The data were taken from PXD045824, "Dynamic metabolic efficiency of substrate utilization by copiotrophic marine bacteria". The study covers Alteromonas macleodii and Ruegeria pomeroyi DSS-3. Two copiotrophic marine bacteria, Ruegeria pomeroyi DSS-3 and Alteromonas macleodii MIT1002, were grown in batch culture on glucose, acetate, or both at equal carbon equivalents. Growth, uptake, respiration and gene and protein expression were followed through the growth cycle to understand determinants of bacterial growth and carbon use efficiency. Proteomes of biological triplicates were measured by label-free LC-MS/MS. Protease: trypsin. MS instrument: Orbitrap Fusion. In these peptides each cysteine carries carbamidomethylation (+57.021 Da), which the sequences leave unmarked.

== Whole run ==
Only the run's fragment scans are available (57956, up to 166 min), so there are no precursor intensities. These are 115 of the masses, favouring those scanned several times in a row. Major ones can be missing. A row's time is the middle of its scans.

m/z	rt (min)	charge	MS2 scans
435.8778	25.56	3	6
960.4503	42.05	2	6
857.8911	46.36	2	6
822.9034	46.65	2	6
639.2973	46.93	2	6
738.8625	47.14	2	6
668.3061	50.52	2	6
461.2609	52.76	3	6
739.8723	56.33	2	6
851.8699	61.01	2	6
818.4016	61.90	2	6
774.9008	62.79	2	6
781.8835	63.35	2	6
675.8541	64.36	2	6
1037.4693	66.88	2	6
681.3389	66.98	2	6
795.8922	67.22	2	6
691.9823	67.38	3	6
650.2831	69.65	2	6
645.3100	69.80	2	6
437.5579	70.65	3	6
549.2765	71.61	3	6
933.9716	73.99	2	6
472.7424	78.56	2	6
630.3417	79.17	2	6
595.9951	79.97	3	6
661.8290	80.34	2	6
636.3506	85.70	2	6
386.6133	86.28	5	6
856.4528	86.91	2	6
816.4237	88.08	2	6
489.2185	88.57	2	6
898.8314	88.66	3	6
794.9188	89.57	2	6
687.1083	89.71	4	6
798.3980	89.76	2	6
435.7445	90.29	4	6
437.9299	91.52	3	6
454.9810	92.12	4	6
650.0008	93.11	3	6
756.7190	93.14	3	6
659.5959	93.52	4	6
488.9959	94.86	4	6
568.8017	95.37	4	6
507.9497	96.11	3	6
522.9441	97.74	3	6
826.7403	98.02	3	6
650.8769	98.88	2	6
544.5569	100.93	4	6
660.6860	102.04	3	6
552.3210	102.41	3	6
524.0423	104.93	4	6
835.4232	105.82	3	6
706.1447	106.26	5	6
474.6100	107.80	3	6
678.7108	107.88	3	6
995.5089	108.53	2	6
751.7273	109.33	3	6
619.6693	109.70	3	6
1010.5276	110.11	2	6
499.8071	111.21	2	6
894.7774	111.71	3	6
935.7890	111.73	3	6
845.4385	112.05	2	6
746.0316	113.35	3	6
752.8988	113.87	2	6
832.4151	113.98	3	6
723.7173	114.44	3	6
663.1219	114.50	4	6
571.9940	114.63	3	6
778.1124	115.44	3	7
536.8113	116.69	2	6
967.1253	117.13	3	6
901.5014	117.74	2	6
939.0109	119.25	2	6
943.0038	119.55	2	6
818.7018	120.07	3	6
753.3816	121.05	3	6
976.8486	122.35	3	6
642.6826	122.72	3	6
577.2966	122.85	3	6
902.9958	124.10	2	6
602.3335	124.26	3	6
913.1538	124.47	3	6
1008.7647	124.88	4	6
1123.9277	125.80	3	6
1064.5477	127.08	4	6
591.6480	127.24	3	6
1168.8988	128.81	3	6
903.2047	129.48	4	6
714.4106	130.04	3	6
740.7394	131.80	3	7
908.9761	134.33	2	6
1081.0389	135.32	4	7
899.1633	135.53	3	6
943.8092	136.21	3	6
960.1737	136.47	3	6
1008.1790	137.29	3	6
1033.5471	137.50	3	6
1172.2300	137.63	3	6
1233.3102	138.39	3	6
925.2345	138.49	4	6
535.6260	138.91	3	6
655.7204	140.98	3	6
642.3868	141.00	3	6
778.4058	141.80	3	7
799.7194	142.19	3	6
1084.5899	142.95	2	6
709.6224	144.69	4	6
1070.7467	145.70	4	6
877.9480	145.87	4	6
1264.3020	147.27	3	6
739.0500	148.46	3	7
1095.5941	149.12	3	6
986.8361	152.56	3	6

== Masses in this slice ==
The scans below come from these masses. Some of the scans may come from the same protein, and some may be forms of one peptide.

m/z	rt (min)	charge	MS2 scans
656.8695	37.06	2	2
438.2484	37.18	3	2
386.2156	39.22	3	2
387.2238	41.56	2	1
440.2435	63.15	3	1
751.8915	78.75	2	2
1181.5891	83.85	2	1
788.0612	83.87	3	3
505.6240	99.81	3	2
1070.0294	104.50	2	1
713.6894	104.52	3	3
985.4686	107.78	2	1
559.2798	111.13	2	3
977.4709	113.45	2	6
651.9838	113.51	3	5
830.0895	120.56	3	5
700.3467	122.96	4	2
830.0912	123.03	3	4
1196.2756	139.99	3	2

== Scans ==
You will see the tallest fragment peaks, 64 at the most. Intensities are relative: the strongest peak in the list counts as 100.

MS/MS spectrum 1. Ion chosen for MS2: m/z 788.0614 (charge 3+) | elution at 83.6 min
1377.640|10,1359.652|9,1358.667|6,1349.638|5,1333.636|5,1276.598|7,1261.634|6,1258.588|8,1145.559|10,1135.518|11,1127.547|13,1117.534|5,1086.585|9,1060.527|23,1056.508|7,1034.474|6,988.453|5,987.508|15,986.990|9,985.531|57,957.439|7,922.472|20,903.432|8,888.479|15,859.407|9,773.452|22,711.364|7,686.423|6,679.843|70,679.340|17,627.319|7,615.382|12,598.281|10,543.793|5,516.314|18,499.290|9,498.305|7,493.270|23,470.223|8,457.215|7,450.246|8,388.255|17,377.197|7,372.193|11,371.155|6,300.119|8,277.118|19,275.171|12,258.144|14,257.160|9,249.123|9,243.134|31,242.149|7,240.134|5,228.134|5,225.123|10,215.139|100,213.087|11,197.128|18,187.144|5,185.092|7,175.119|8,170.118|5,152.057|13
Ion assignments: {"y2": 275.171, "y3": 388.255, "y4": 516.314, "y5": 615.382, "y6": 686.423, "y7": 773.452, "y8": 888.479, "y9": 985.531, "y9^2": 493.270, "y10": 1086.585, "y10^2": 543.793, "y17^2": 922.472, "y18^2": 986.990, "y19^2": 1060.527, "b2": 243.134, "b10": 1145.559, "b11": 1276.598, "b12": 1377.640, "y2-H2O": 257.160, "y2-NH3": 258.144, "y4-H2O": 498.305, "y4-NH3": 499.290, "b2-H2O": 225.123, "b3-H2O": 372.193, "b8-H2O": 957.439, "b9-H2O": 1056.508, "b10-H2O": 1127.547, "b11-H2O": 1258.588, "a2": 215.139, "internal PD-CO": 185.092, "internal PD": 213.087, "internal VQ": 228.134, "internal QL": 242.149, "internal FE-CO": 249.123, "internal FE": 277.118, "internal PDS": 300.119, "internal PDSA": 371.155, "internal GENR": 457.215, "internal PDSAV": 470.223, "internal PDSAVQ": 598.281}
Suggested sequence: EIFEGENRVAMTPDSAVQLQK - 0.99

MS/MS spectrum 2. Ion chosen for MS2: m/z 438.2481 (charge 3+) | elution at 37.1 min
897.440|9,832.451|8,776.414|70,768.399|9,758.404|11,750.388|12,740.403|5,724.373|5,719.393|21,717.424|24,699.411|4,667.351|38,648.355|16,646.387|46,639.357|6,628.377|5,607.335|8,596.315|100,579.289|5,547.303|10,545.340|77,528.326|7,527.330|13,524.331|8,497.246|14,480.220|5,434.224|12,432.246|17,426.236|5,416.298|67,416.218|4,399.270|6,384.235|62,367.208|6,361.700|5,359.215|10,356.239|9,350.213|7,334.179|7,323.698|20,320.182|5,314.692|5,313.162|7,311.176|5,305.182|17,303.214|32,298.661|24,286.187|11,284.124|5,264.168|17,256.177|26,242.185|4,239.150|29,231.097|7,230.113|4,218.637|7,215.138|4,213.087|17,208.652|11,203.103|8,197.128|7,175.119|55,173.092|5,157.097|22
Ion assignments: {"y1": 175.119, "y2": 303.214, "y3": 416.298, "y3^2": 208.652, "y4": 545.340, "y5": 646.387, "y5^2": 323.698, "y6": 717.424, "y6^2": 359.215, "y7": 832.451, "y10^2": 607.335, "b2": 256.177, "b3": 384.235, "b5": 596.315, "b5^2": 298.661, "b6": 667.351, "b6^2": 334.179, "b7": 768.399, "b8": 897.440, "y2-NH3": 286.187, "y3-NH3": 399.270, "y4-H2O": 527.330, "y4-H2O^2": 264.168, "y5-H2O": 628.377, "y5-H2O^2": 314.692, "y6-H2O": 699.411, "y6-H2O^2": 350.213, "b2-NH3": 239.150, "b3-NH3": 367.208, "b5-NH3": 579.289, "b7-H2O": 750.388, "a3": 356.239, "a6": 639.357, "a7": 740.403, "p-H2O^3": 432.246, "internal AT": 173.092, "internal TE-CO": 203.103, "internal PD": 213.087, "internal TE": 231.097, "internal LK": 242.185, "internal PDA": 284.124, "internal RQPD": 497.246}
Suggested sequence: VRQPDATELKR - 0.99

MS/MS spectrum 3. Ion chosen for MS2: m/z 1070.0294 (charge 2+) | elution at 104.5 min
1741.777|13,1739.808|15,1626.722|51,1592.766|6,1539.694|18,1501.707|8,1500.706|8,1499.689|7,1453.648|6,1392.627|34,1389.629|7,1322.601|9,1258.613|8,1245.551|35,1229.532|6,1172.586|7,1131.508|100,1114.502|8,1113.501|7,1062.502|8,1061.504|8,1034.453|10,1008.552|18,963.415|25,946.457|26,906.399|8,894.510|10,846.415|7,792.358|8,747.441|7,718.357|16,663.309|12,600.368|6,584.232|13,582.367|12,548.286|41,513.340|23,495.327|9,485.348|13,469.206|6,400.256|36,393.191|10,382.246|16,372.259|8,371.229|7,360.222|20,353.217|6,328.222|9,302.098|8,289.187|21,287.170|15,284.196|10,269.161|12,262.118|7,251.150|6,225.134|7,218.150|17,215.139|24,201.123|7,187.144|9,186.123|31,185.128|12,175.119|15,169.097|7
Ion assignments: {"y2": 218.150, "y3": 289.187, "y4": 360.222, "y6": 548.286, "y7": 663.309, "y8": 792.358, "y9": 906.399, "y10": 963.415, "y11": 1034.453, "y12": 1131.508, "y13": 1245.551, "y14": 1392.627, "y15": 1539.694, "y16": 1626.722, "y17": 1739.808, "b2": 186.123, "b3": 287.170, "b4": 400.256, "b5": 513.340, "b6": 600.368, "b7": 747.441, "b8": 894.510, "b9": 1008.552, "y2-NH3": 201.123, "y12-H2O": 1113.501, "b2-NH3": 169.097, "b3-H2O": 269.161, "b4-H2O": 382.246, "b5-H2O": 495.327, "b6-H2O": 582.367, "a4": 372.259, "a5": 485.348, "internal TL-CO": 187.144, "internal TL": 215.139, "internal FN": 262.118, "internal EDG": 302.098, "internal TLI": 328.222, "internal PAGNE": 469.206, "internal PAGNED": 584.232, "y12-H2O+i": 1114.502}
Suggested sequence: GKTLISFFNPAGNEDGMAAAK - 0.99

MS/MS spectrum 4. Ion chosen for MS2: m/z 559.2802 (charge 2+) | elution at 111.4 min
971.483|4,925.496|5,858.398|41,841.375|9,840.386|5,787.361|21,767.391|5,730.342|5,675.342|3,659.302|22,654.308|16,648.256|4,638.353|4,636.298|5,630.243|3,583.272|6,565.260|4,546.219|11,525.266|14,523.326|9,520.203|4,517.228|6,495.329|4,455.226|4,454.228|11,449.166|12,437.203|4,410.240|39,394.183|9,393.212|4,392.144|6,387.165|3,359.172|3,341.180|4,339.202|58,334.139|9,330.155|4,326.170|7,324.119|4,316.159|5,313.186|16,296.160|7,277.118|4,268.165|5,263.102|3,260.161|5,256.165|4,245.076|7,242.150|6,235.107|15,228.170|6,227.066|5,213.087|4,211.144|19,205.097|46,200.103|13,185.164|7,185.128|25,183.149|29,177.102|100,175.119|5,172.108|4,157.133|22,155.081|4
Ion assignments: {"y3": 260.161, "b2": 205.097, "b3": 334.139, "b4": 449.166, "b5": 546.219, "b6": 659.302, "b7": 787.361, "b8": 858.398, "b9": 971.483, "y3-H2O": 242.150, "y4-H2O": 313.186, "y8-NH3": 767.391, "b8-H2O": 840.386, "b8-NH3": 841.375, "a2": 177.102, "internal AIA": 256.165, "internal DPI": 326.170, "internal PIQ": 339.202, "internal FED": 392.144, "internal PIQA": 410.240, "internal DPIQ": 454.228, "internal PIQAI": 523.326}
Suggested sequence: GFEDPIQAIAG - 0.99

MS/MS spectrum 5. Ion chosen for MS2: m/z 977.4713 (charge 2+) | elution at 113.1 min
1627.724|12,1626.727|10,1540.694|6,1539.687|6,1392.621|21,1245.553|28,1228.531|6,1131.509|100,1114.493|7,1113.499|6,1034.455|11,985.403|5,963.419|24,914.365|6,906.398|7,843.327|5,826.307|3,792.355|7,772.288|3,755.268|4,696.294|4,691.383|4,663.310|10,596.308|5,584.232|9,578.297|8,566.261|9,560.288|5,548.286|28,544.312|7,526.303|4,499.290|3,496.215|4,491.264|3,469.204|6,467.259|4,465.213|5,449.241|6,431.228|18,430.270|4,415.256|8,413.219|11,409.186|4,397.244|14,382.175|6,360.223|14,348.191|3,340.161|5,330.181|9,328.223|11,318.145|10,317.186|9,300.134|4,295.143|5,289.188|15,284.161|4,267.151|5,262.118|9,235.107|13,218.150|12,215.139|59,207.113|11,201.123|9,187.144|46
Compared with scan 3, this peptide measures about 185.12 Da lighter. Recurring here: that scan's y9, y10, y11, y12, y13, y14, y15 and y16. Shifted by that mass: that scan's b4 to 215.139 (b2 here), b5 to 328.223 (b3 here), b6 to 415.256 (b4 here).
Ion assignments: {"y2": 218.150, "y3": 289.188, "y4": 360.223, "y5": 491.264, "y6": 548.286, "y7": 663.310, "y8": 792.355, "y9": 906.398, "y10": 963.419, "y11": 1034.455, "y12": 1131.509, "y12^2": 566.261, "y13": 1245.553, "y14": 1392.621, "y15": 1539.687, "y16": 1626.727, "b2": 215.139, "b3": 328.223, "b4": 415.256, "y2-NH3": 201.123, "y12-H2O": 1113.499, "y13-NH3": 1228.531, "b4-H2O": 397.244, "b5-H2O": 544.312, "b6-H2O": 691.383, "a2": 187.144, "internal SF-CO": 207.113, "internal SF": 235.107, "internal FN": 262.118, "internal FF-CO": 267.151, "internal FF": 295.143, "internal ISF-H2O": 330.181, "internal NPAG": 340.161, "internal ISF": 348.191, "internal SFF": 382.175, "internal FFN": 409.186, "internal PAGNE": 469.204, "internal SFFN": 496.215, "internal PAGNED": 584.232, "y12-H2O+i": 1114.493, "y15+i": 1540.694, "y16+i": 1627.724}
Suggested sequence: TLISFFNPAGNEDGMAAAK - 0.99

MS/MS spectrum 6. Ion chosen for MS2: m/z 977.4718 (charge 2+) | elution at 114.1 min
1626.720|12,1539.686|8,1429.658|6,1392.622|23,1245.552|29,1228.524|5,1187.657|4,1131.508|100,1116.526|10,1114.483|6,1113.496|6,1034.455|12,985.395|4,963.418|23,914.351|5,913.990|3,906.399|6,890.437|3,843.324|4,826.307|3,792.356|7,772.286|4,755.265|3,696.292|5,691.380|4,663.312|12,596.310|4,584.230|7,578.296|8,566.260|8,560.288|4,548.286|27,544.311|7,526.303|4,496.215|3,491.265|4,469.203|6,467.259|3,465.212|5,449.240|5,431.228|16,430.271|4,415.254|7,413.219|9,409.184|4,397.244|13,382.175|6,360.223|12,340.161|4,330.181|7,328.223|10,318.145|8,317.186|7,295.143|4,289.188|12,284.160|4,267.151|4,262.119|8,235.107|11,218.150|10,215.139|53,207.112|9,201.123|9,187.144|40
Same precursor as scan 5. The peaks in common include that scan's y10, y11, y12, y12^2, y13, y14, y15 and y16.
Ion assignments: {"y2": 218.150, "y3": 289.188, "y4": 360.223, "y5": 491.265, "y6": 548.286, "y7": 663.312, "y8": 792.356, "y9": 906.399, "y10": 963.418, "y11": 1034.455, "y12": 1131.508, "y12^2": 566.260, "y13": 1245.552, "y14": 1392.622, "y15": 1539.686, "y16": 1626.720, "b2": 215.139, "b3": 328.223, "b4": 415.254, "y2-NH3": 201.123, "y12-H2O": 1113.496, "y12-NH3": 1114.483, "y13-NH3": 1228.524, "b4-H2O": 397.244, "b5-H2O": 544.311, "b6-H2O": 691.380, "a2": 187.144, "internal SF-CO": 207.112, "internal SF": 235.107, "internal FN": 262.119, "internal FF-CO": 267.151, "internal FF": 295.143, "internal NPAG": 340.161, "internal SFF": 382.175, "internal FFN": 409.184, "internal PAGNE": 469.203, "internal SFFN": 496.215, "internal PAGNED": 584.230}
Suggested sequence: TLISFFNPAGNEDGMAAAK - 0.99

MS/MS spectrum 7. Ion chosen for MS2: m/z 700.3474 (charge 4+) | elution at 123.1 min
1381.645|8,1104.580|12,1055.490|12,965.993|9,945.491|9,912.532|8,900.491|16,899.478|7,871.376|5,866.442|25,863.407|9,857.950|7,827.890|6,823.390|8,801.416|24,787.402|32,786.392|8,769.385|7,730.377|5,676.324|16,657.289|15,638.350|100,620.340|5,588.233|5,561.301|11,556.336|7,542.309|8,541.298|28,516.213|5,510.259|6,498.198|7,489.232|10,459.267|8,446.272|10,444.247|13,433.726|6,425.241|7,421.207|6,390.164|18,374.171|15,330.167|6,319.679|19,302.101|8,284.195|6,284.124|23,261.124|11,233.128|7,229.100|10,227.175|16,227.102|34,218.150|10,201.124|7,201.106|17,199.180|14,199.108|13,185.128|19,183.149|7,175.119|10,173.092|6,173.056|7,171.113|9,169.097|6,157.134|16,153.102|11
Ion assignments: {"y2": 218.150, "y4": 444.247, "y5": 541.298, "y6": 638.350, "y6^2": 319.679, "y7": 769.385, "y8": 866.442, "y8^2": 433.726, "y13": 1381.645, "b2": 227.175, "b5": 556.336, "b8": 945.491, "y2-NH3": 201.124, "y3-NH3": 330.167, "y6-H2O": 620.340, "a2": 199.180, "internal PAD": 284.124, "internal PEF": 374.171, "internal EPY": 390.164, "internal PPPE": 421.207, "internal PYEV": 489.232, "internal PADMT": 516.213, "internal PEFPAD": 657.289}
Suggested sequence: ILLSEPYEVPEFPADMTPMPPPEAK - 0.90

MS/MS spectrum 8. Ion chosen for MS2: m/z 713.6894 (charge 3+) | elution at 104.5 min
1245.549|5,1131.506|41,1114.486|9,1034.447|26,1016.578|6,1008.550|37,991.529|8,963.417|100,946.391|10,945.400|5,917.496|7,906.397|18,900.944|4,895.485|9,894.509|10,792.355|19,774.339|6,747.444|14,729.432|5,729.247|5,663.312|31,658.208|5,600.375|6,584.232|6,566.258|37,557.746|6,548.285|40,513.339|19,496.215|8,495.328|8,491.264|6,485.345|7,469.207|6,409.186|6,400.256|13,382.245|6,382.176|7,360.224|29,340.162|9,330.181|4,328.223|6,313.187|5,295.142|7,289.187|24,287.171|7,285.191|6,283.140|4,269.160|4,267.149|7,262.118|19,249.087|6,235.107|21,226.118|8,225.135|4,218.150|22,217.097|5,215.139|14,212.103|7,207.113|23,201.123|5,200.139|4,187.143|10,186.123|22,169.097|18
Same neutral mass as scan 3, in a different charge state and at about the same time. Recurring here: scan 3's y6, y7, y8, y9, y10, y11, y12 and y13.
Ion assignments: {"y2": 218.150, "y3": 289.187, "y4": 360.224, "y5": 491.264, "y6": 548.285, "y7": 663.312, "y8": 792.355, "y9": 906.397, "y10": 963.417, "y11": 1034.447, "y12": 1131.506, "y12^2": 566.258, "y13": 1245.549, "b2": 186.123, "b3": 287.171, "b4": 400.256, "b5": 513.339, "b6": 600.375, "b7": 747.444, "b8": 894.509, "b9": 1008.550, "y2-H2O": 200.139, "y2-NH3": 201.123, "y8-H2O": 774.339, "y10-H2O": 945.400, "y10-NH3": 946.391, "y12-NH3": 1114.486, "y12-NH3^2": 557.746, "b2-NH3": 169.097, "b3-H2O": 269.160, "b4-H2O": 382.245, "b5-H2O": 495.328, "b7-H2O": 729.432, "b9-NH3": 991.529, "a5": 485.345, "internal TL-CO": 187.143, "internal SF-CO": 207.113, "internal NP": 212.103, "internal TL": 215.139, "internal SF-H2O": 217.097, "internal PAG": 226.118, "internal SF": 235.107, "internal FN": 262.118, "internal FF-CO": 267.149, "internal NPA": 283.140, "internal FF": 295.142, "internal TLI": 328.223, "internal NPAG": 340.162, "internal SFF": 382.176, "internal FFN": 409.186, "internal PAGNE": 469.207, "internal SFFN": 496.215, "internal PAGNED": 584.232}
Suggested sequence: GKTLISFFNPAGNEDGMAAAK - 0.99

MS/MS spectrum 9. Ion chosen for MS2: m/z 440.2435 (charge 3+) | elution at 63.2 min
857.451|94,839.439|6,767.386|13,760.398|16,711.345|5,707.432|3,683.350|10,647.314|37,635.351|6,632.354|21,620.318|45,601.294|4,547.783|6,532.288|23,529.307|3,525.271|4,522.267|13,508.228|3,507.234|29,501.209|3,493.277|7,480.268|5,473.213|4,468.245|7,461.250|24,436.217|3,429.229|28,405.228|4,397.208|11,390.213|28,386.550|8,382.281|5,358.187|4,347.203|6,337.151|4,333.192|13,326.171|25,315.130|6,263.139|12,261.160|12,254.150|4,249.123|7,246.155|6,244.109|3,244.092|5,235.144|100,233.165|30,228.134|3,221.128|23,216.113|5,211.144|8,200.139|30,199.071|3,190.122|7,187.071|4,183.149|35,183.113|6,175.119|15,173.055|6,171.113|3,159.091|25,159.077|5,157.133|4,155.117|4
Ion assignments: {"y2": 333.192, "y3": 390.213, "y4": 461.250, "y5": 532.288, "y6": 647.314, "y7": 760.398, "y8": 857.451, "y8^2": 429.229, "y9^2": 493.277, "b2": 263.139, "y8-H2O": 839.439, "a2": 235.144, "internal DA-CO": 159.077, "internal VA": 171.113, "internal PI-CO": 183.149, "internal DA": 187.071, "internal AK": 200.139, "internal PI": 211.144, "internal GW-CO": 216.113, "internal GW": 244.109, "internal DAAG": 315.130, "internal PID": 326.171, "internal PIDA": 397.208, "internal PIDAA": 468.245, "W immonium": 159.091}
Suggested sequence: YVAKPIDAAGWK - 0.99

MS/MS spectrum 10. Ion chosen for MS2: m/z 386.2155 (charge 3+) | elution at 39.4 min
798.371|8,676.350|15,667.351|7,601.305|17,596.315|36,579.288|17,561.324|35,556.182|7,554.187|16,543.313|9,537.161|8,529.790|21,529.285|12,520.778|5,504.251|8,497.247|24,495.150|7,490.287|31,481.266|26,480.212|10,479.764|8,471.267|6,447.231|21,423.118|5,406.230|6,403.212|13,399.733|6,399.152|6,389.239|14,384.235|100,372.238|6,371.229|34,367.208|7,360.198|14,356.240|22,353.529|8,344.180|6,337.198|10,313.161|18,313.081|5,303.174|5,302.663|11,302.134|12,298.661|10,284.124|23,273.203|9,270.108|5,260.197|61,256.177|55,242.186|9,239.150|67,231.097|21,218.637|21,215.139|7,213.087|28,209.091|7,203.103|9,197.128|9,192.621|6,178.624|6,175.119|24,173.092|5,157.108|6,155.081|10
Against scan 2, the neutral mass is about 156.10 Da lighter. Recurring here: that scan's b2, b3, b5, b5^2 and b6. Moved by the same mass: that scan's y3 to 260.197 (y2 here), y4 to 389.239 (y3 here), y5 to 490.287 (y4 here), y6 to 561.324 (y5 here), y7 to 676.350 (y6 here).
Ion assignments: {"y2": 260.197, "y3": 389.239, "y4": 490.287, "y5": 561.324, "y6": 676.350, "y9^2": 529.285, "b2": 256.177, "b3": 384.235, "b3^2": 192.621, "b5": 596.315, "b5^2": 298.661, "b6": 667.351, "y2-H2O": 242.186, "y3-H2O": 371.229, "y5-H2O": 543.313, "b2-NH3": 239.150, "b3-NH3": 367.208, "b5-NH3": 579.288, "a3": 356.240, "internal AT-H2O": 155.081, "internal AT": 173.092, "internal TE-CO": 203.103, "internal PD": 213.087, "internal TE": 231.097, "internal PDA": 284.124, "internal ATE": 302.134, "internal TEL": 344.180, "internal RQPD": 497.247}
Suggested sequence: VRQPDATELK - 0.99

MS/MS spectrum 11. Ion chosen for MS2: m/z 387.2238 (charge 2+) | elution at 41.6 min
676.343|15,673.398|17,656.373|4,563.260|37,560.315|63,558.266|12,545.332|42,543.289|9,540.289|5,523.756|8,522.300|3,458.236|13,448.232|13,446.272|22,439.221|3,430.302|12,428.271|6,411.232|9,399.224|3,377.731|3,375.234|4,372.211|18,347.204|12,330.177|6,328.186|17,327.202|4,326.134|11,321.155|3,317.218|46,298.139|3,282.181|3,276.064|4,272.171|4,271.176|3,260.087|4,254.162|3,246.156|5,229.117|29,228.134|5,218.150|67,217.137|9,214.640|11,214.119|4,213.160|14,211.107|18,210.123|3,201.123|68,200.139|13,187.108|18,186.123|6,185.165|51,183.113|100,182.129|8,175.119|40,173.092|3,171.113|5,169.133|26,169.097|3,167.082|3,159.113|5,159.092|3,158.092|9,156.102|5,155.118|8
Ion assignments: {"y2": 218.150, "y3": 317.218, "y4": 430.302, "y5": 545.332, "b2": 229.117, "y2-H2O": 200.139, "b2-H2O": 211.107, "b3-H2O": 326.134, "b4-H2O": 439.221, "a2": 201.123, "internal VDI": 328.186, "internal DIVA": 399.224}
Suggested sequence: EVDIVAK - 0.99
Probably mixed in: VLNVTAR (2+, m/z 386.74): y1 175.119, b2 213.160, y2 246.156, b3 327.202, y3 347.204, y4 446.272, y5 560.315, y6 673.398

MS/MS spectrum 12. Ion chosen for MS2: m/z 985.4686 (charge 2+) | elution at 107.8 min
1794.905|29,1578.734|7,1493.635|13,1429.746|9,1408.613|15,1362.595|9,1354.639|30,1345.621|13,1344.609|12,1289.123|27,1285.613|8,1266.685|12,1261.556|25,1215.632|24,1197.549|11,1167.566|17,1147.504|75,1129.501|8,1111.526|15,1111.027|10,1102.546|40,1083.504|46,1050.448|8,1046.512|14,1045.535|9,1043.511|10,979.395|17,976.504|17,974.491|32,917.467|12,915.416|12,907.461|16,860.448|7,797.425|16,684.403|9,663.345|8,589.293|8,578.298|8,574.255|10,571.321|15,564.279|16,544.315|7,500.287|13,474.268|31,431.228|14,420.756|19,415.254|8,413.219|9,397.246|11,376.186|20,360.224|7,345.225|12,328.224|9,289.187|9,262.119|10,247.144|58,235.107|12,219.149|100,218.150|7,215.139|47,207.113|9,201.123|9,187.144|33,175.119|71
Compared with scan 6, this peptide measures about 15.99 Da heavier. Shared peaks include that scan's b2, b3, b4, y2, y3 and y4. Shifted by that mass, divided by the ion's charge: that scan's y6 to 564.279, y11 to 1050.448, y12 to 1147.504, y12^2 to 574.255, y13 to 1261.556.
Ion assignments: {"y2": 218.150, "y3": 289.187, "y4": 360.224, "y6": 564.279, "y11": 1050.448, "y12": 1147.504, "y12^2": 574.255, "y13": 1261.556, "y14": 1408.613, "b2": 215.139, "b3": 328.224, "b4": 415.254, "y2-NH3": 201.123, "y10-CH4SO": 915.416, "y12-CH4SO": 1083.504, "y12-H2O": 1129.501, "y13-CH4SO": 1197.549, "y14-CH4SO": 1344.609, "b4-H2O": 397.246, "b5-H2O": 544.315, "b9-NH3": 974.491, "a2": 187.144, "y14-CH4SO+i": 1345.621}
Suggested sequence: TLISFFNPAGNEDGM[Oxidation]AAAK - 0.99
Probably mixed in: FVMGGELEYDRVNNDLGAGGGTLDEIGR (3+, m/z 985.47): y1 175.119, b2 247.144, y3 345.225, y4 474.268, y5 589.293, y8 860.448, y9 917.467, y12 1102.546, y13 1215.632

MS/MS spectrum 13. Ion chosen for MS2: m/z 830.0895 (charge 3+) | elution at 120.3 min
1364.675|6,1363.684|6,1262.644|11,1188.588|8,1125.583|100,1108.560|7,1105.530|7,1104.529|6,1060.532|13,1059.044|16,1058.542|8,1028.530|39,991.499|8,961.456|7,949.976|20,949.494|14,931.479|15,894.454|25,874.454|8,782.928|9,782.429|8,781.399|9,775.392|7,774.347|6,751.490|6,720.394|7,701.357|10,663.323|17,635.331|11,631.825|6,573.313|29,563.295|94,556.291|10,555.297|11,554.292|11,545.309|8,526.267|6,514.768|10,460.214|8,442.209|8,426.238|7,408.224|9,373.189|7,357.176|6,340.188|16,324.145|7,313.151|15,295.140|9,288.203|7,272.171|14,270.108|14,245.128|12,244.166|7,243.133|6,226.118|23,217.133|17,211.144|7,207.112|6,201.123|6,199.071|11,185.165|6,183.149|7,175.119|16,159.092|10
Ion assignments: {"y1": 175.119, "y8": 874.454, "y9": 931.479, "y10": 1028.530, "y10^2": 514.768, "y11": 1125.583, "y11^2": 563.295, "y12": 1262.644, "y12^2": 631.825, "y16^2": 894.454, "y19^2": 1058.542, "b2": 245.128, "b3": 373.189, "b4": 460.214, "b6": 701.357, "b11": 1363.684, "y5-NH3": 556.291, "y11-NH3": 1108.560, "b4-H2O": 442.209, "b5-H2O": 555.297, "a2": 217.133, "internal PL-CO": 183.149, "internal SI": 201.123, "internal PL": 211.144, "internal PQ": 226.118, "internal LE": 243.133, "internal PQS-H2O": 295.140, "internal PQS": 313.151, "internal WH": 324.145, "internal PLE": 340.188, "internal PQSI": 426.238, "internal PLEW": 526.267, "internal PQSIQ": 554.292, "internal PLEWH": 663.323, "W immonium": 159.092, "y19^2+i": 1059.044}
Suggested sequence: FPQSIQPLEWHPPGPGFPPGFR - 0.99

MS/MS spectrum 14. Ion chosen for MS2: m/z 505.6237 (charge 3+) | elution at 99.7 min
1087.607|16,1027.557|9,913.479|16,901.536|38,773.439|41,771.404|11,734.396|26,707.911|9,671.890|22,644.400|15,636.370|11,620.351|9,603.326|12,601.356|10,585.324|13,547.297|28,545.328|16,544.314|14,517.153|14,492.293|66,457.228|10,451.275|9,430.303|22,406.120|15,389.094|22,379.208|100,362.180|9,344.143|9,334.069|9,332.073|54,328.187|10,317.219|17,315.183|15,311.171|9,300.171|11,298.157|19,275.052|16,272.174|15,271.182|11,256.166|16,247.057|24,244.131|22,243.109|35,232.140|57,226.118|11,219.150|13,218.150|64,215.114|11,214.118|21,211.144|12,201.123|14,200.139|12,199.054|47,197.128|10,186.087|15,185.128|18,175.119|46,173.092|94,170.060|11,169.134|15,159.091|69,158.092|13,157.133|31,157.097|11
Compared with scan 11, the neutral mass is about 741.42 Da heavier. Recurring here: that scan's y2, y3, y4 and y5.
Ion assignments: {"y2": 218.150, "y3": 317.219, "y4": 430.303, "y5": 545.328, "y6": 644.400, "y7": 773.439, "y8": 901.536, "y8^2": 451.275, "y9": 1087.607, "y9^2": 544.314, "y11^2": 636.370, "y12^2": 671.890, "b2": 173.092, "b3": 244.131, "y2-H2O": 200.139, "y2-NH3": 201.123, "b3-H2O": 226.118, "internal AAA": 214.118, "internal AAL": 256.166, "internal VDI": 328.187, "internal EVD": 344.143, "internal EVDI": 457.228, "W immonium": 159.091}
Suggested sequence: TAAALWKEVDIVAK - 0.99

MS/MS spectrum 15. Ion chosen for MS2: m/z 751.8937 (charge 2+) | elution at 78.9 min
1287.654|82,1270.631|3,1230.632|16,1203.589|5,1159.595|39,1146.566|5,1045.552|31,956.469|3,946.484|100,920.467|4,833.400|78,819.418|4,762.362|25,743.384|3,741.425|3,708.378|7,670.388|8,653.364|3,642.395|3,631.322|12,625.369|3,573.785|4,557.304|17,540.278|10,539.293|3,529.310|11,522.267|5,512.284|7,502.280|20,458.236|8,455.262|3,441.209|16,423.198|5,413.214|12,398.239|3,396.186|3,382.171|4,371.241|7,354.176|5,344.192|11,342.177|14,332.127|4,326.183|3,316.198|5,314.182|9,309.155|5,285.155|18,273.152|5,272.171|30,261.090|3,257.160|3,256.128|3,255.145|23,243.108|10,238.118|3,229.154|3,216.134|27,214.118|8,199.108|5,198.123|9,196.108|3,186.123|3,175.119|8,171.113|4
Ion assignments: {"y1": 175.119, "y2": 272.171, "y3": 371.241, "y4": 502.280, "y5": 631.322, "y6": 762.362, "y7": 833.400, "y8": 946.484, "y9": 1045.552, "y10": 1159.595, "y11": 1230.632, "y12": 1287.654, "y13^2": 708.378, "b2": 216.134, "b3": 273.152, "b4": 344.192, "b5": 458.236, "b6": 557.304, "b7": 670.388, "b8": 741.425, "y12-NH3": 1270.631, "b2-H2O": 198.123, "b2-NH3": 199.108, "b3-H2O": 255.145, "b3-NH3": 256.128, "b4-H2O": 326.183, "b5-NH3": 441.209, "b6-H2O": 539.293, "b6-NH3": 540.278, "b7-NH3": 653.364, "a4": 316.198, "a6": 529.310, "a7": 642.395, "p-NH3^2": 743.384, "internal KG": 186.123, "internal NV": 214.118, "internal GAN": 243.108, "internal KGA": 257.160, "internal ME": 261.090, "internal ANV": 285.155, "internal AME": 332.127, "internal GANV": 342.177, "internal ANVI": 398.239}
Suggested sequence: SKGANVIAMEMVPR - 0.99

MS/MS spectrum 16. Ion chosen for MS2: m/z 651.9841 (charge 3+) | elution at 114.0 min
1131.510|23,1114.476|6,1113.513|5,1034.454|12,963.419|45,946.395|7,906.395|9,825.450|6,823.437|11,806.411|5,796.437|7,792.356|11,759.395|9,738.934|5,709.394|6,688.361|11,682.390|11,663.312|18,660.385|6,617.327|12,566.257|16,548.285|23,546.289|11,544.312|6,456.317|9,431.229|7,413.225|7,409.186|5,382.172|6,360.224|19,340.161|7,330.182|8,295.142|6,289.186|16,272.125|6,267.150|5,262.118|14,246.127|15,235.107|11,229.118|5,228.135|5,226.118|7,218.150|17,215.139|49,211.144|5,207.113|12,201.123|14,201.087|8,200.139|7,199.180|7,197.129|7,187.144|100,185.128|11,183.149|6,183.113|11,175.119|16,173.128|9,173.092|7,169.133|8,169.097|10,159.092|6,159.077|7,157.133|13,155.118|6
The same neutral mass as scan 6, in a different charge state and at about the same time. The peaks in common include that scan's y6, y7, y8, y9, y10, y11, y12 and y12^2.
Ion assignments: {"y2": 218.150, "y3": 289.186, "y4": 360.224, "y6": 548.285, "y7": 663.312, "y8": 792.356, "y9": 906.395, "y10": 963.419, "y11": 1034.454, "y12": 1131.510, "y12^2": 566.257, "b2": 215.139, "b6": 709.394, "b7": 823.437, "y2-H2O": 200.139, "y2-NH3": 201.123, "y10-NH3": 946.395, "y12-NH3": 1114.476, "b2-H2O": 197.129, "b5-H2O": 544.312, "b7-NH3": 806.411, "a2": 187.144, "internal PA": 169.097, "internal SF-CO": 207.113, "internal PAG": 226.118, "internal SF": 235.107, "internal FN": 262.118, "internal FF-CO": 267.150, "internal FF": 295.142, "internal NPAG": 340.161, "internal FFN": 409.186}
Suggested sequence: TLISFFNPAGNEDGMAAAK - 0.99

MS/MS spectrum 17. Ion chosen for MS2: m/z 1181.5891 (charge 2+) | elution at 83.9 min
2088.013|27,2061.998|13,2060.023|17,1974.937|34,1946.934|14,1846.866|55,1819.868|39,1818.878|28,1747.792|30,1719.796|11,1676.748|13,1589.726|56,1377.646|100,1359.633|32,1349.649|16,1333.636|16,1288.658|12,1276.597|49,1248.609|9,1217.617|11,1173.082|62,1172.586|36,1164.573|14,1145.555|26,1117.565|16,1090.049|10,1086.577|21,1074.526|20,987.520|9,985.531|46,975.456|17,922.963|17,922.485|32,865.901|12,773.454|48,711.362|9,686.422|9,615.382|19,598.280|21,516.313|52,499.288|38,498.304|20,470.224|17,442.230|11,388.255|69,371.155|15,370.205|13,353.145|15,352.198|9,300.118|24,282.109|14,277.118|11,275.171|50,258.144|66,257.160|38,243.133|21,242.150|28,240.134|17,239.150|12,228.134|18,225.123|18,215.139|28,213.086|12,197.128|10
Same neutral mass as scan 1, at another charge and at about the same time. Shared peaks include scan 1's y2, y3, y4, y5, y6, y7, y9 and y10.
Ion assignments: {"y2": 275.171, "y3": 388.255, "y4": 516.313, "y5": 615.382, "y6": 686.422, "y7": 773.454, "y9": 985.531, "y10": 1086.577, "y11": 1217.617, "y12": 1288.658, "b2": 243.133, "b8": 975.456, "b9": 1074.526, "b10": 1145.555, "b11": 1276.597, "b12": 1377.646, "b14": 1589.726, "b15": 1676.748, "b16": 1747.792, "b17": 1846.866, "b18": 1974.937, "b19": 2088.013, "y2-H2O": 257.160, "y2-NH3": 258.144, "y4-H2O": 498.304, "y4-NH3": 499.288, "b2-H2O": 225.123, "b12-H2O": 1359.633, "a2": 215.139, "a10": 1117.565, "a11": 1248.609, "a12": 1349.649, "a16": 1719.796, "a17": 1818.878, "a18": 1946.934, "a19": 2060.023, "p-H2O^2": 1172.586, "p-NH3^2": 1173.082, "internal PD": 213.086, "internal VQ": 228.134, "internal QL": 242.150, "internal FE": 277.118, "internal PDS-H2O": 282.109, "internal PDS": 300.118, "internal QLQ": 370.205, "internal PDSA": 371.155, "internal PDSAV": 470.224, "internal PDSAVQ": 598.280, "a17+i": 1819.868}
Suggested sequence: EIFEGENRVAMTPDSAVQLQK - 0.99

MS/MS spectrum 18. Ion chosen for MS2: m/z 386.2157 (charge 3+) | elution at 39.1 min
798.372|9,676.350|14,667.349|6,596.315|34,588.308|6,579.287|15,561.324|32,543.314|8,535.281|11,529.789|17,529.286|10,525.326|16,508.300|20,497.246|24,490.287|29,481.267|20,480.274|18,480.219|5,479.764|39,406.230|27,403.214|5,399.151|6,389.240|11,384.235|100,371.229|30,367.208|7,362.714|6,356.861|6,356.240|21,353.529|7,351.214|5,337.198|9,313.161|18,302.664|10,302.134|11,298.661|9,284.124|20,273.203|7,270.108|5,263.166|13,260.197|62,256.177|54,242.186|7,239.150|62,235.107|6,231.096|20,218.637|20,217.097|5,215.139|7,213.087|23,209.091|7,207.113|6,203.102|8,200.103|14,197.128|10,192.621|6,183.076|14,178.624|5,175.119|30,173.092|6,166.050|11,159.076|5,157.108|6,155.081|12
Same precursor as scan 10 and at about the same time. The peaks in common include scan 10's b5^2, b6, y2, y3, y4, y5, y6 and y9^2.
Ion assignments: {"y2": 260.197, "y3": 389.240, "y4": 490.287, "y5": 561.324, "y6": 676.350, "y9^2": 529.286, "b2": 256.177, "b3": 384.235, "b3^2": 192.621, "b5": 596.315, "b5^2": 298.661, "b6": 667.349, "y2-H2O": 242.186, "y3-H2O": 371.229, "y5-H2O": 543.314, "b2-NH3": 239.150, "b3-NH3": 367.208, "b5-NH3": 579.287, "a3": 356.240, "internal AT-H2O": 155.081, "internal AT": 173.092, "internal TE-CO": 203.102, "internal PD": 213.087, "internal TE": 231.096, "internal PDA": 284.124, "internal ATE": 302.134, "internal RQPD": 497.246}
Suggested sequence: VRQPDATELK - 0.99

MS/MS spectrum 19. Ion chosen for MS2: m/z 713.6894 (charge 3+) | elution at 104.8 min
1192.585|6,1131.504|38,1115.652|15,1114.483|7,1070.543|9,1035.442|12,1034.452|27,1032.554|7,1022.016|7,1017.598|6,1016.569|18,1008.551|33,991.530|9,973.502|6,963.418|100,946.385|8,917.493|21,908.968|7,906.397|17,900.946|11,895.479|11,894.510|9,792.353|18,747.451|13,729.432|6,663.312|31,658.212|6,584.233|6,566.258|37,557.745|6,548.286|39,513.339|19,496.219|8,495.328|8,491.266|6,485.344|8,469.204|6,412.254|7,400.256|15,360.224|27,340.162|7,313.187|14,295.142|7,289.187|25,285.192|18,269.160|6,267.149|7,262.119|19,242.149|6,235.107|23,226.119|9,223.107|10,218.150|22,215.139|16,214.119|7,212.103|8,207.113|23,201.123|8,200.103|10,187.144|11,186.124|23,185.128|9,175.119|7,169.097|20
Same precursor as scan 8 and at about the same time. Shared peaks include scan 8's y6, y7, y8, y9, y10, y11, y12 and y12^2.
Ion assignments: {"y2": 218.150, "y3": 289.187, "y4": 360.224, "y5": 491.266, "y6": 548.286, "y7": 663.312, "y8": 792.353, "y9": 906.397, "y10": 963.418, "y11": 1034.452, "y12": 1131.504, "y12^2": 566.258, "b2": 186.124, "b4": 400.256, "b5": 513.339, "b8": 894.510, "b9": 1008.551, "y2-NH3": 201.123, "y10-NH3": 946.385, "y12-NH3": 1114.483, "y12-NH3^2": 557.745, "b2-NH3": 169.097, "b3-H2O": 269.160, "b5-H2O": 495.328, "b7-H2O": 729.432, "b9-NH3": 991.530, "a5": 485.344, "internal TL-CO": 187.144, "internal SF-CO": 207.113, "internal NP": 212.103, "internal AAA": 214.119, "internal TL": 215.139, "internal PAG": 226.119, "internal SF": 235.107, "internal FN": 262.119, "internal FF-CO": 267.149, "internal FF": 295.142, "internal NPAG": 340.162, "internal PAGNE": 469.204, "internal SFFN": 496.219, "internal PAGNED": 584.233}
Suggested sequence: GKTLISFFNPAGNEDGMAAAK - 0.99

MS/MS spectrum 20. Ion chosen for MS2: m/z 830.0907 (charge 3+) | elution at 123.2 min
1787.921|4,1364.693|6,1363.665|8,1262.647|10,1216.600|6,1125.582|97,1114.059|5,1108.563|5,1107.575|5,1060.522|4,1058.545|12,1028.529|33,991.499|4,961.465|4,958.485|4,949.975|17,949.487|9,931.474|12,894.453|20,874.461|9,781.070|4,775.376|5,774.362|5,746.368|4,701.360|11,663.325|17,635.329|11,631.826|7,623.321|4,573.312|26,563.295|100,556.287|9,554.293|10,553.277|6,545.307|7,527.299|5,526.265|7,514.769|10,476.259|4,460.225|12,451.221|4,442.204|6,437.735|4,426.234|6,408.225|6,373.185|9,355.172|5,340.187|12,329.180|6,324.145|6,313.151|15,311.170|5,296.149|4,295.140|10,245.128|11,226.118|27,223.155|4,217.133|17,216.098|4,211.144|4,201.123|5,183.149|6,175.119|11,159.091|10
The same precursor as scan 13, but 3 min later. Shared peaks include scan 13's y10, y10^2, y11, y11^2, y12, y12^2, y16^2 and y19^2.
Ion assignments: {"y1": 175.119, "y4": 476.259, "y8": 874.461, "y8^2": 437.735, "y9": 931.474, "y10": 1028.529, "y10^2": 514.769, "y11": 1125.582, "y11^2": 563.295, "y12": 1262.647, "y12^2": 631.826, "y16": 1787.921, "y16^2": 894.453, "y19^2": 1058.545, "y21^3": 781.070, "b2": 245.128, "b3": 373.185, "b4": 460.225, "b5": 573.312, "b6": 701.360, "b11": 1363.665, "b17^2": 958.485, "y11-NH3": 1108.563, "y12-NH3^2": 623.321, "y20-NH3^2": 1114.059, "b3-H2O": 355.172, "b4-H2O": 442.204, "b5-NH3": 556.287, "b17-H2O^2": 949.487, "b17-NH3^2": 949.975, "a2": 217.133, "a5": 545.307, "internal PL-CO": 183.149, "internal SI": 201.123, "internal PL": 211.144, "internal QS": 216.098, "internal PQ": 226.118, "internal PQS-H2O": 295.140, "internal WH-CO": 296.149, "internal QSI-H2O": 311.170, "internal PQS": 313.151, "internal WH": 324.145, "internal QSI": 329.180, "internal PLE": 340.187, "internal PQSI": 426.234, "internal PLEW": 526.265, "internal PPGPGF": 553.277, "internal PQSIQ": 554.293, "internal PLEWH": 663.325, "W immonium": 159.091}
Suggested sequence: FPQSIQPLEWHPPGPGFPPGFR - 0.99

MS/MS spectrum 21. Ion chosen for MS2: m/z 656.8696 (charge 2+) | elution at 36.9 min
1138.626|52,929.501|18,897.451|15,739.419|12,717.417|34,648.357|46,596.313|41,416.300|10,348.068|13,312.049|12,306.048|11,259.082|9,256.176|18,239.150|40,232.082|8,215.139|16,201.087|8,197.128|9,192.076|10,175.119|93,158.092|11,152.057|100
Same neutral mass as scan 2, at another charge and at about the same time. Recurring here: that scan's b2, b5, b8, y1, y3 and y6.
Ion assignments: {"y1": 175.119, "y3": 416.300, "y6": 717.417, "y8": 929.501, "b2": 256.176, "b5": 596.313, "b8": 897.451, "b10": 1138.626, "y1-NH3": 158.092, "b2-NH3": 239.150, "p-NH3^2": 648.357}
Suggested sequence: VRQPDATELKR - 0.99

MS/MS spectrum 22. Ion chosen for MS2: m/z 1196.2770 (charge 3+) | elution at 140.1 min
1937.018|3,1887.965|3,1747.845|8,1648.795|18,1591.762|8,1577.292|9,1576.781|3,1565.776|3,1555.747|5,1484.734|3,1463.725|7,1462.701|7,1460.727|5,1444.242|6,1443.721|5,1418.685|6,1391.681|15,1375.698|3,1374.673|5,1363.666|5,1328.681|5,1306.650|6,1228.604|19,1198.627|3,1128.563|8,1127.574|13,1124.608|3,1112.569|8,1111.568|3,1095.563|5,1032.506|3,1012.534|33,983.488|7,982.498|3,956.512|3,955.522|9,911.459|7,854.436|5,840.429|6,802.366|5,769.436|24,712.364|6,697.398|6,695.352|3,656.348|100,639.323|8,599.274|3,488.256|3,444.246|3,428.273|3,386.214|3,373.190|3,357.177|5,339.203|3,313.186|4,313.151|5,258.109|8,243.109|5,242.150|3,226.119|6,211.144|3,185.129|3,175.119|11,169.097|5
Relative to scan 20, this peptide measures about 1098.56 Da heavier. The peaks in common include that scan's b3 and b11. Moved by the same mass, divided by the ion's charge: scan 20's y11^2 to 1112.569 (y22^2 here), y16^2 to 1443.721 (y27^2 here).
Ion assignments: {"y22^2": 1112.569, "y27^2": 1443.721, "b3": 373.190, "b11": 1363.666, "b12": 1460.727, "y3-H2O": 242.150, "y4-H2O": 313.186, "b24-H2O^2": 1328.681, "b28-H2O^2": 1555.747, "b32-NH3^2": 1747.845}
Suggested sequence: FPQSIQPLEWHPPGPGFPPGFRGFEDPIQAIAG - 0.60; none of these - 0.40

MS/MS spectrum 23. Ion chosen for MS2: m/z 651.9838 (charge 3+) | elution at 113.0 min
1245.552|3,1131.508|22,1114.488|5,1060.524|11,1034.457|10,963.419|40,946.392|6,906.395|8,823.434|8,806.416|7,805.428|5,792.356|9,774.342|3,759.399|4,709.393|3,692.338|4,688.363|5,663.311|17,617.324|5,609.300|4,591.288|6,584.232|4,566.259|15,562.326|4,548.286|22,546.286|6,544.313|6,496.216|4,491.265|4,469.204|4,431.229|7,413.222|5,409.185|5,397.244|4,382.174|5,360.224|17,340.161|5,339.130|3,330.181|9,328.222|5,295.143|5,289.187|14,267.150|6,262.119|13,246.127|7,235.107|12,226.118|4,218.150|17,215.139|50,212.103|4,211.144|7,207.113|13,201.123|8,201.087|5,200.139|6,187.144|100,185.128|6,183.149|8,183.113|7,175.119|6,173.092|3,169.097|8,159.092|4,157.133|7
Same neutral mass as scan 6, at another charge. Recurring here: scan 6's y7, y8, y9, y10, y11, y12, y12^2 and y13.
Ion assignments: {"y2": 218.150, "y3": 289.187, "y4": 360.224, "y5": 491.265, "y6": 548.286, "y7": 663.311, "y8": 792.356, "y9": 906.395, "y10": 963.419, "y11": 1034.457, "y12": 1131.508, "y12^2": 566.259, "y13": 1245.552, "b2": 215.139, "b3": 328.222, "b5": 562.326, "b6": 709.393, "b7": 823.434, "y2-H2O": 200.139, "y2-NH3": 201.123, "y8-H2O": 774.342, "y10-NH3": 946.392, "y12-NH3": 1114.488, "b4-H2O": 397.244, "b5-H2O": 544.313, "b7-H2O": 805.428, "a2": 187.144, "internal PA": 169.097, "internal SF-CO": 207.113, "internal NP": 212.103, "internal PAG": 226.118, "internal SF": 235.107, "internal FN": 262.119, "internal FF-CO": 267.150, "internal FF": 295.143, "internal NPAG": 340.161, "internal SFF": 382.174, "internal FFN": 409.185, "internal PAGNE": 469.204, "internal SFFN": 496.216, "internal PAGNED": 584.232}
Suggested sequence: TLISFFNPAGNEDGMAAAK - 0.99

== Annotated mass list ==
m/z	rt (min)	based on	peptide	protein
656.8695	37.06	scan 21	VRQPDATELKR	pntA
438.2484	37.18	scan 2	VRQPDATELKR	pntA
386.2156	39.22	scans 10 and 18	VRQPDATELK	pntA
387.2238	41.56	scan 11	EVDIVAK	pntA
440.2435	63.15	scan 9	YVAKPIDAAGWK	Oxidoreductase, FAD-binding protein (Q5LL21)
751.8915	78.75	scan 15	SKGANVIAMEMVPR	pntA
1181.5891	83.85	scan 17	EIFEGENRVAMTPDSAVQLQK	pntA
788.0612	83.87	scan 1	EIFEGENRVAMTPDSAVQLQK	pntA
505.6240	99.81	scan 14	TAAALWKEVDIVAK	pntA
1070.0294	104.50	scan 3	GKTLISFFNPAGNEDGMAAAK	pntA
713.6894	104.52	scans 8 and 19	GKTLISFFNPAGNEDGMAAAK	pntA
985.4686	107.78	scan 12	TLISFFNPAGNEDGM[Oxidation]AAAK	pntA
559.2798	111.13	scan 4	GFEDPIQAIAG	Oxidoreductase, FAD-binding protein (Q5LL21)
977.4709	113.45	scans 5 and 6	TLISFFNPAGNEDGMAAAK	pntA
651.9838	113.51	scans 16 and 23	TLISFFNPAGNEDGMAAAK	pntA
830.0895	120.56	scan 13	FPQSIQPLEWHPPGPGFPPGFR	Oxidoreductase, FAD-binding protein (Q5LL21)
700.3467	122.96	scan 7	ILLSEPYEVPEFPADMTPMPPPEAK	Oxidoreductase, FAD-binding protein (Q5LL21)
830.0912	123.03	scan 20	FPQSIQPLEWHPPGPGFPPGFR	Oxidoreductase, FAD-binding protein (Q5LL21)
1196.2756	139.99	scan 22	FPQSIQPLEWHPPGPGFPPGFRGFEDPIQAIAG (uncertain)	Oxidoreductase, FAD-binding protein (Q5LL21), if the peptide is right

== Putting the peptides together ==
- Scans 1, 2, 3, 5, 6, 8, 10, 11, 12, 14, 15, 16, 17, 18, 19, 21 and 23: 8 peptides of NAD(P) transhydrogenase subunit alpha (pntA, Q5LPM8). These scans cover residues 8-28, 60-84 and 88-122 of its 523 residues.
- Scans 4, 7, 9, 13 and 20: 4 peptides of Oxidoreductase, FAD-binding protein (SPOA0208, Q5LL21). These scans cover residues 340-364, 368-379 and 496-528 of its 528 residues. Scan 22 may belong here too.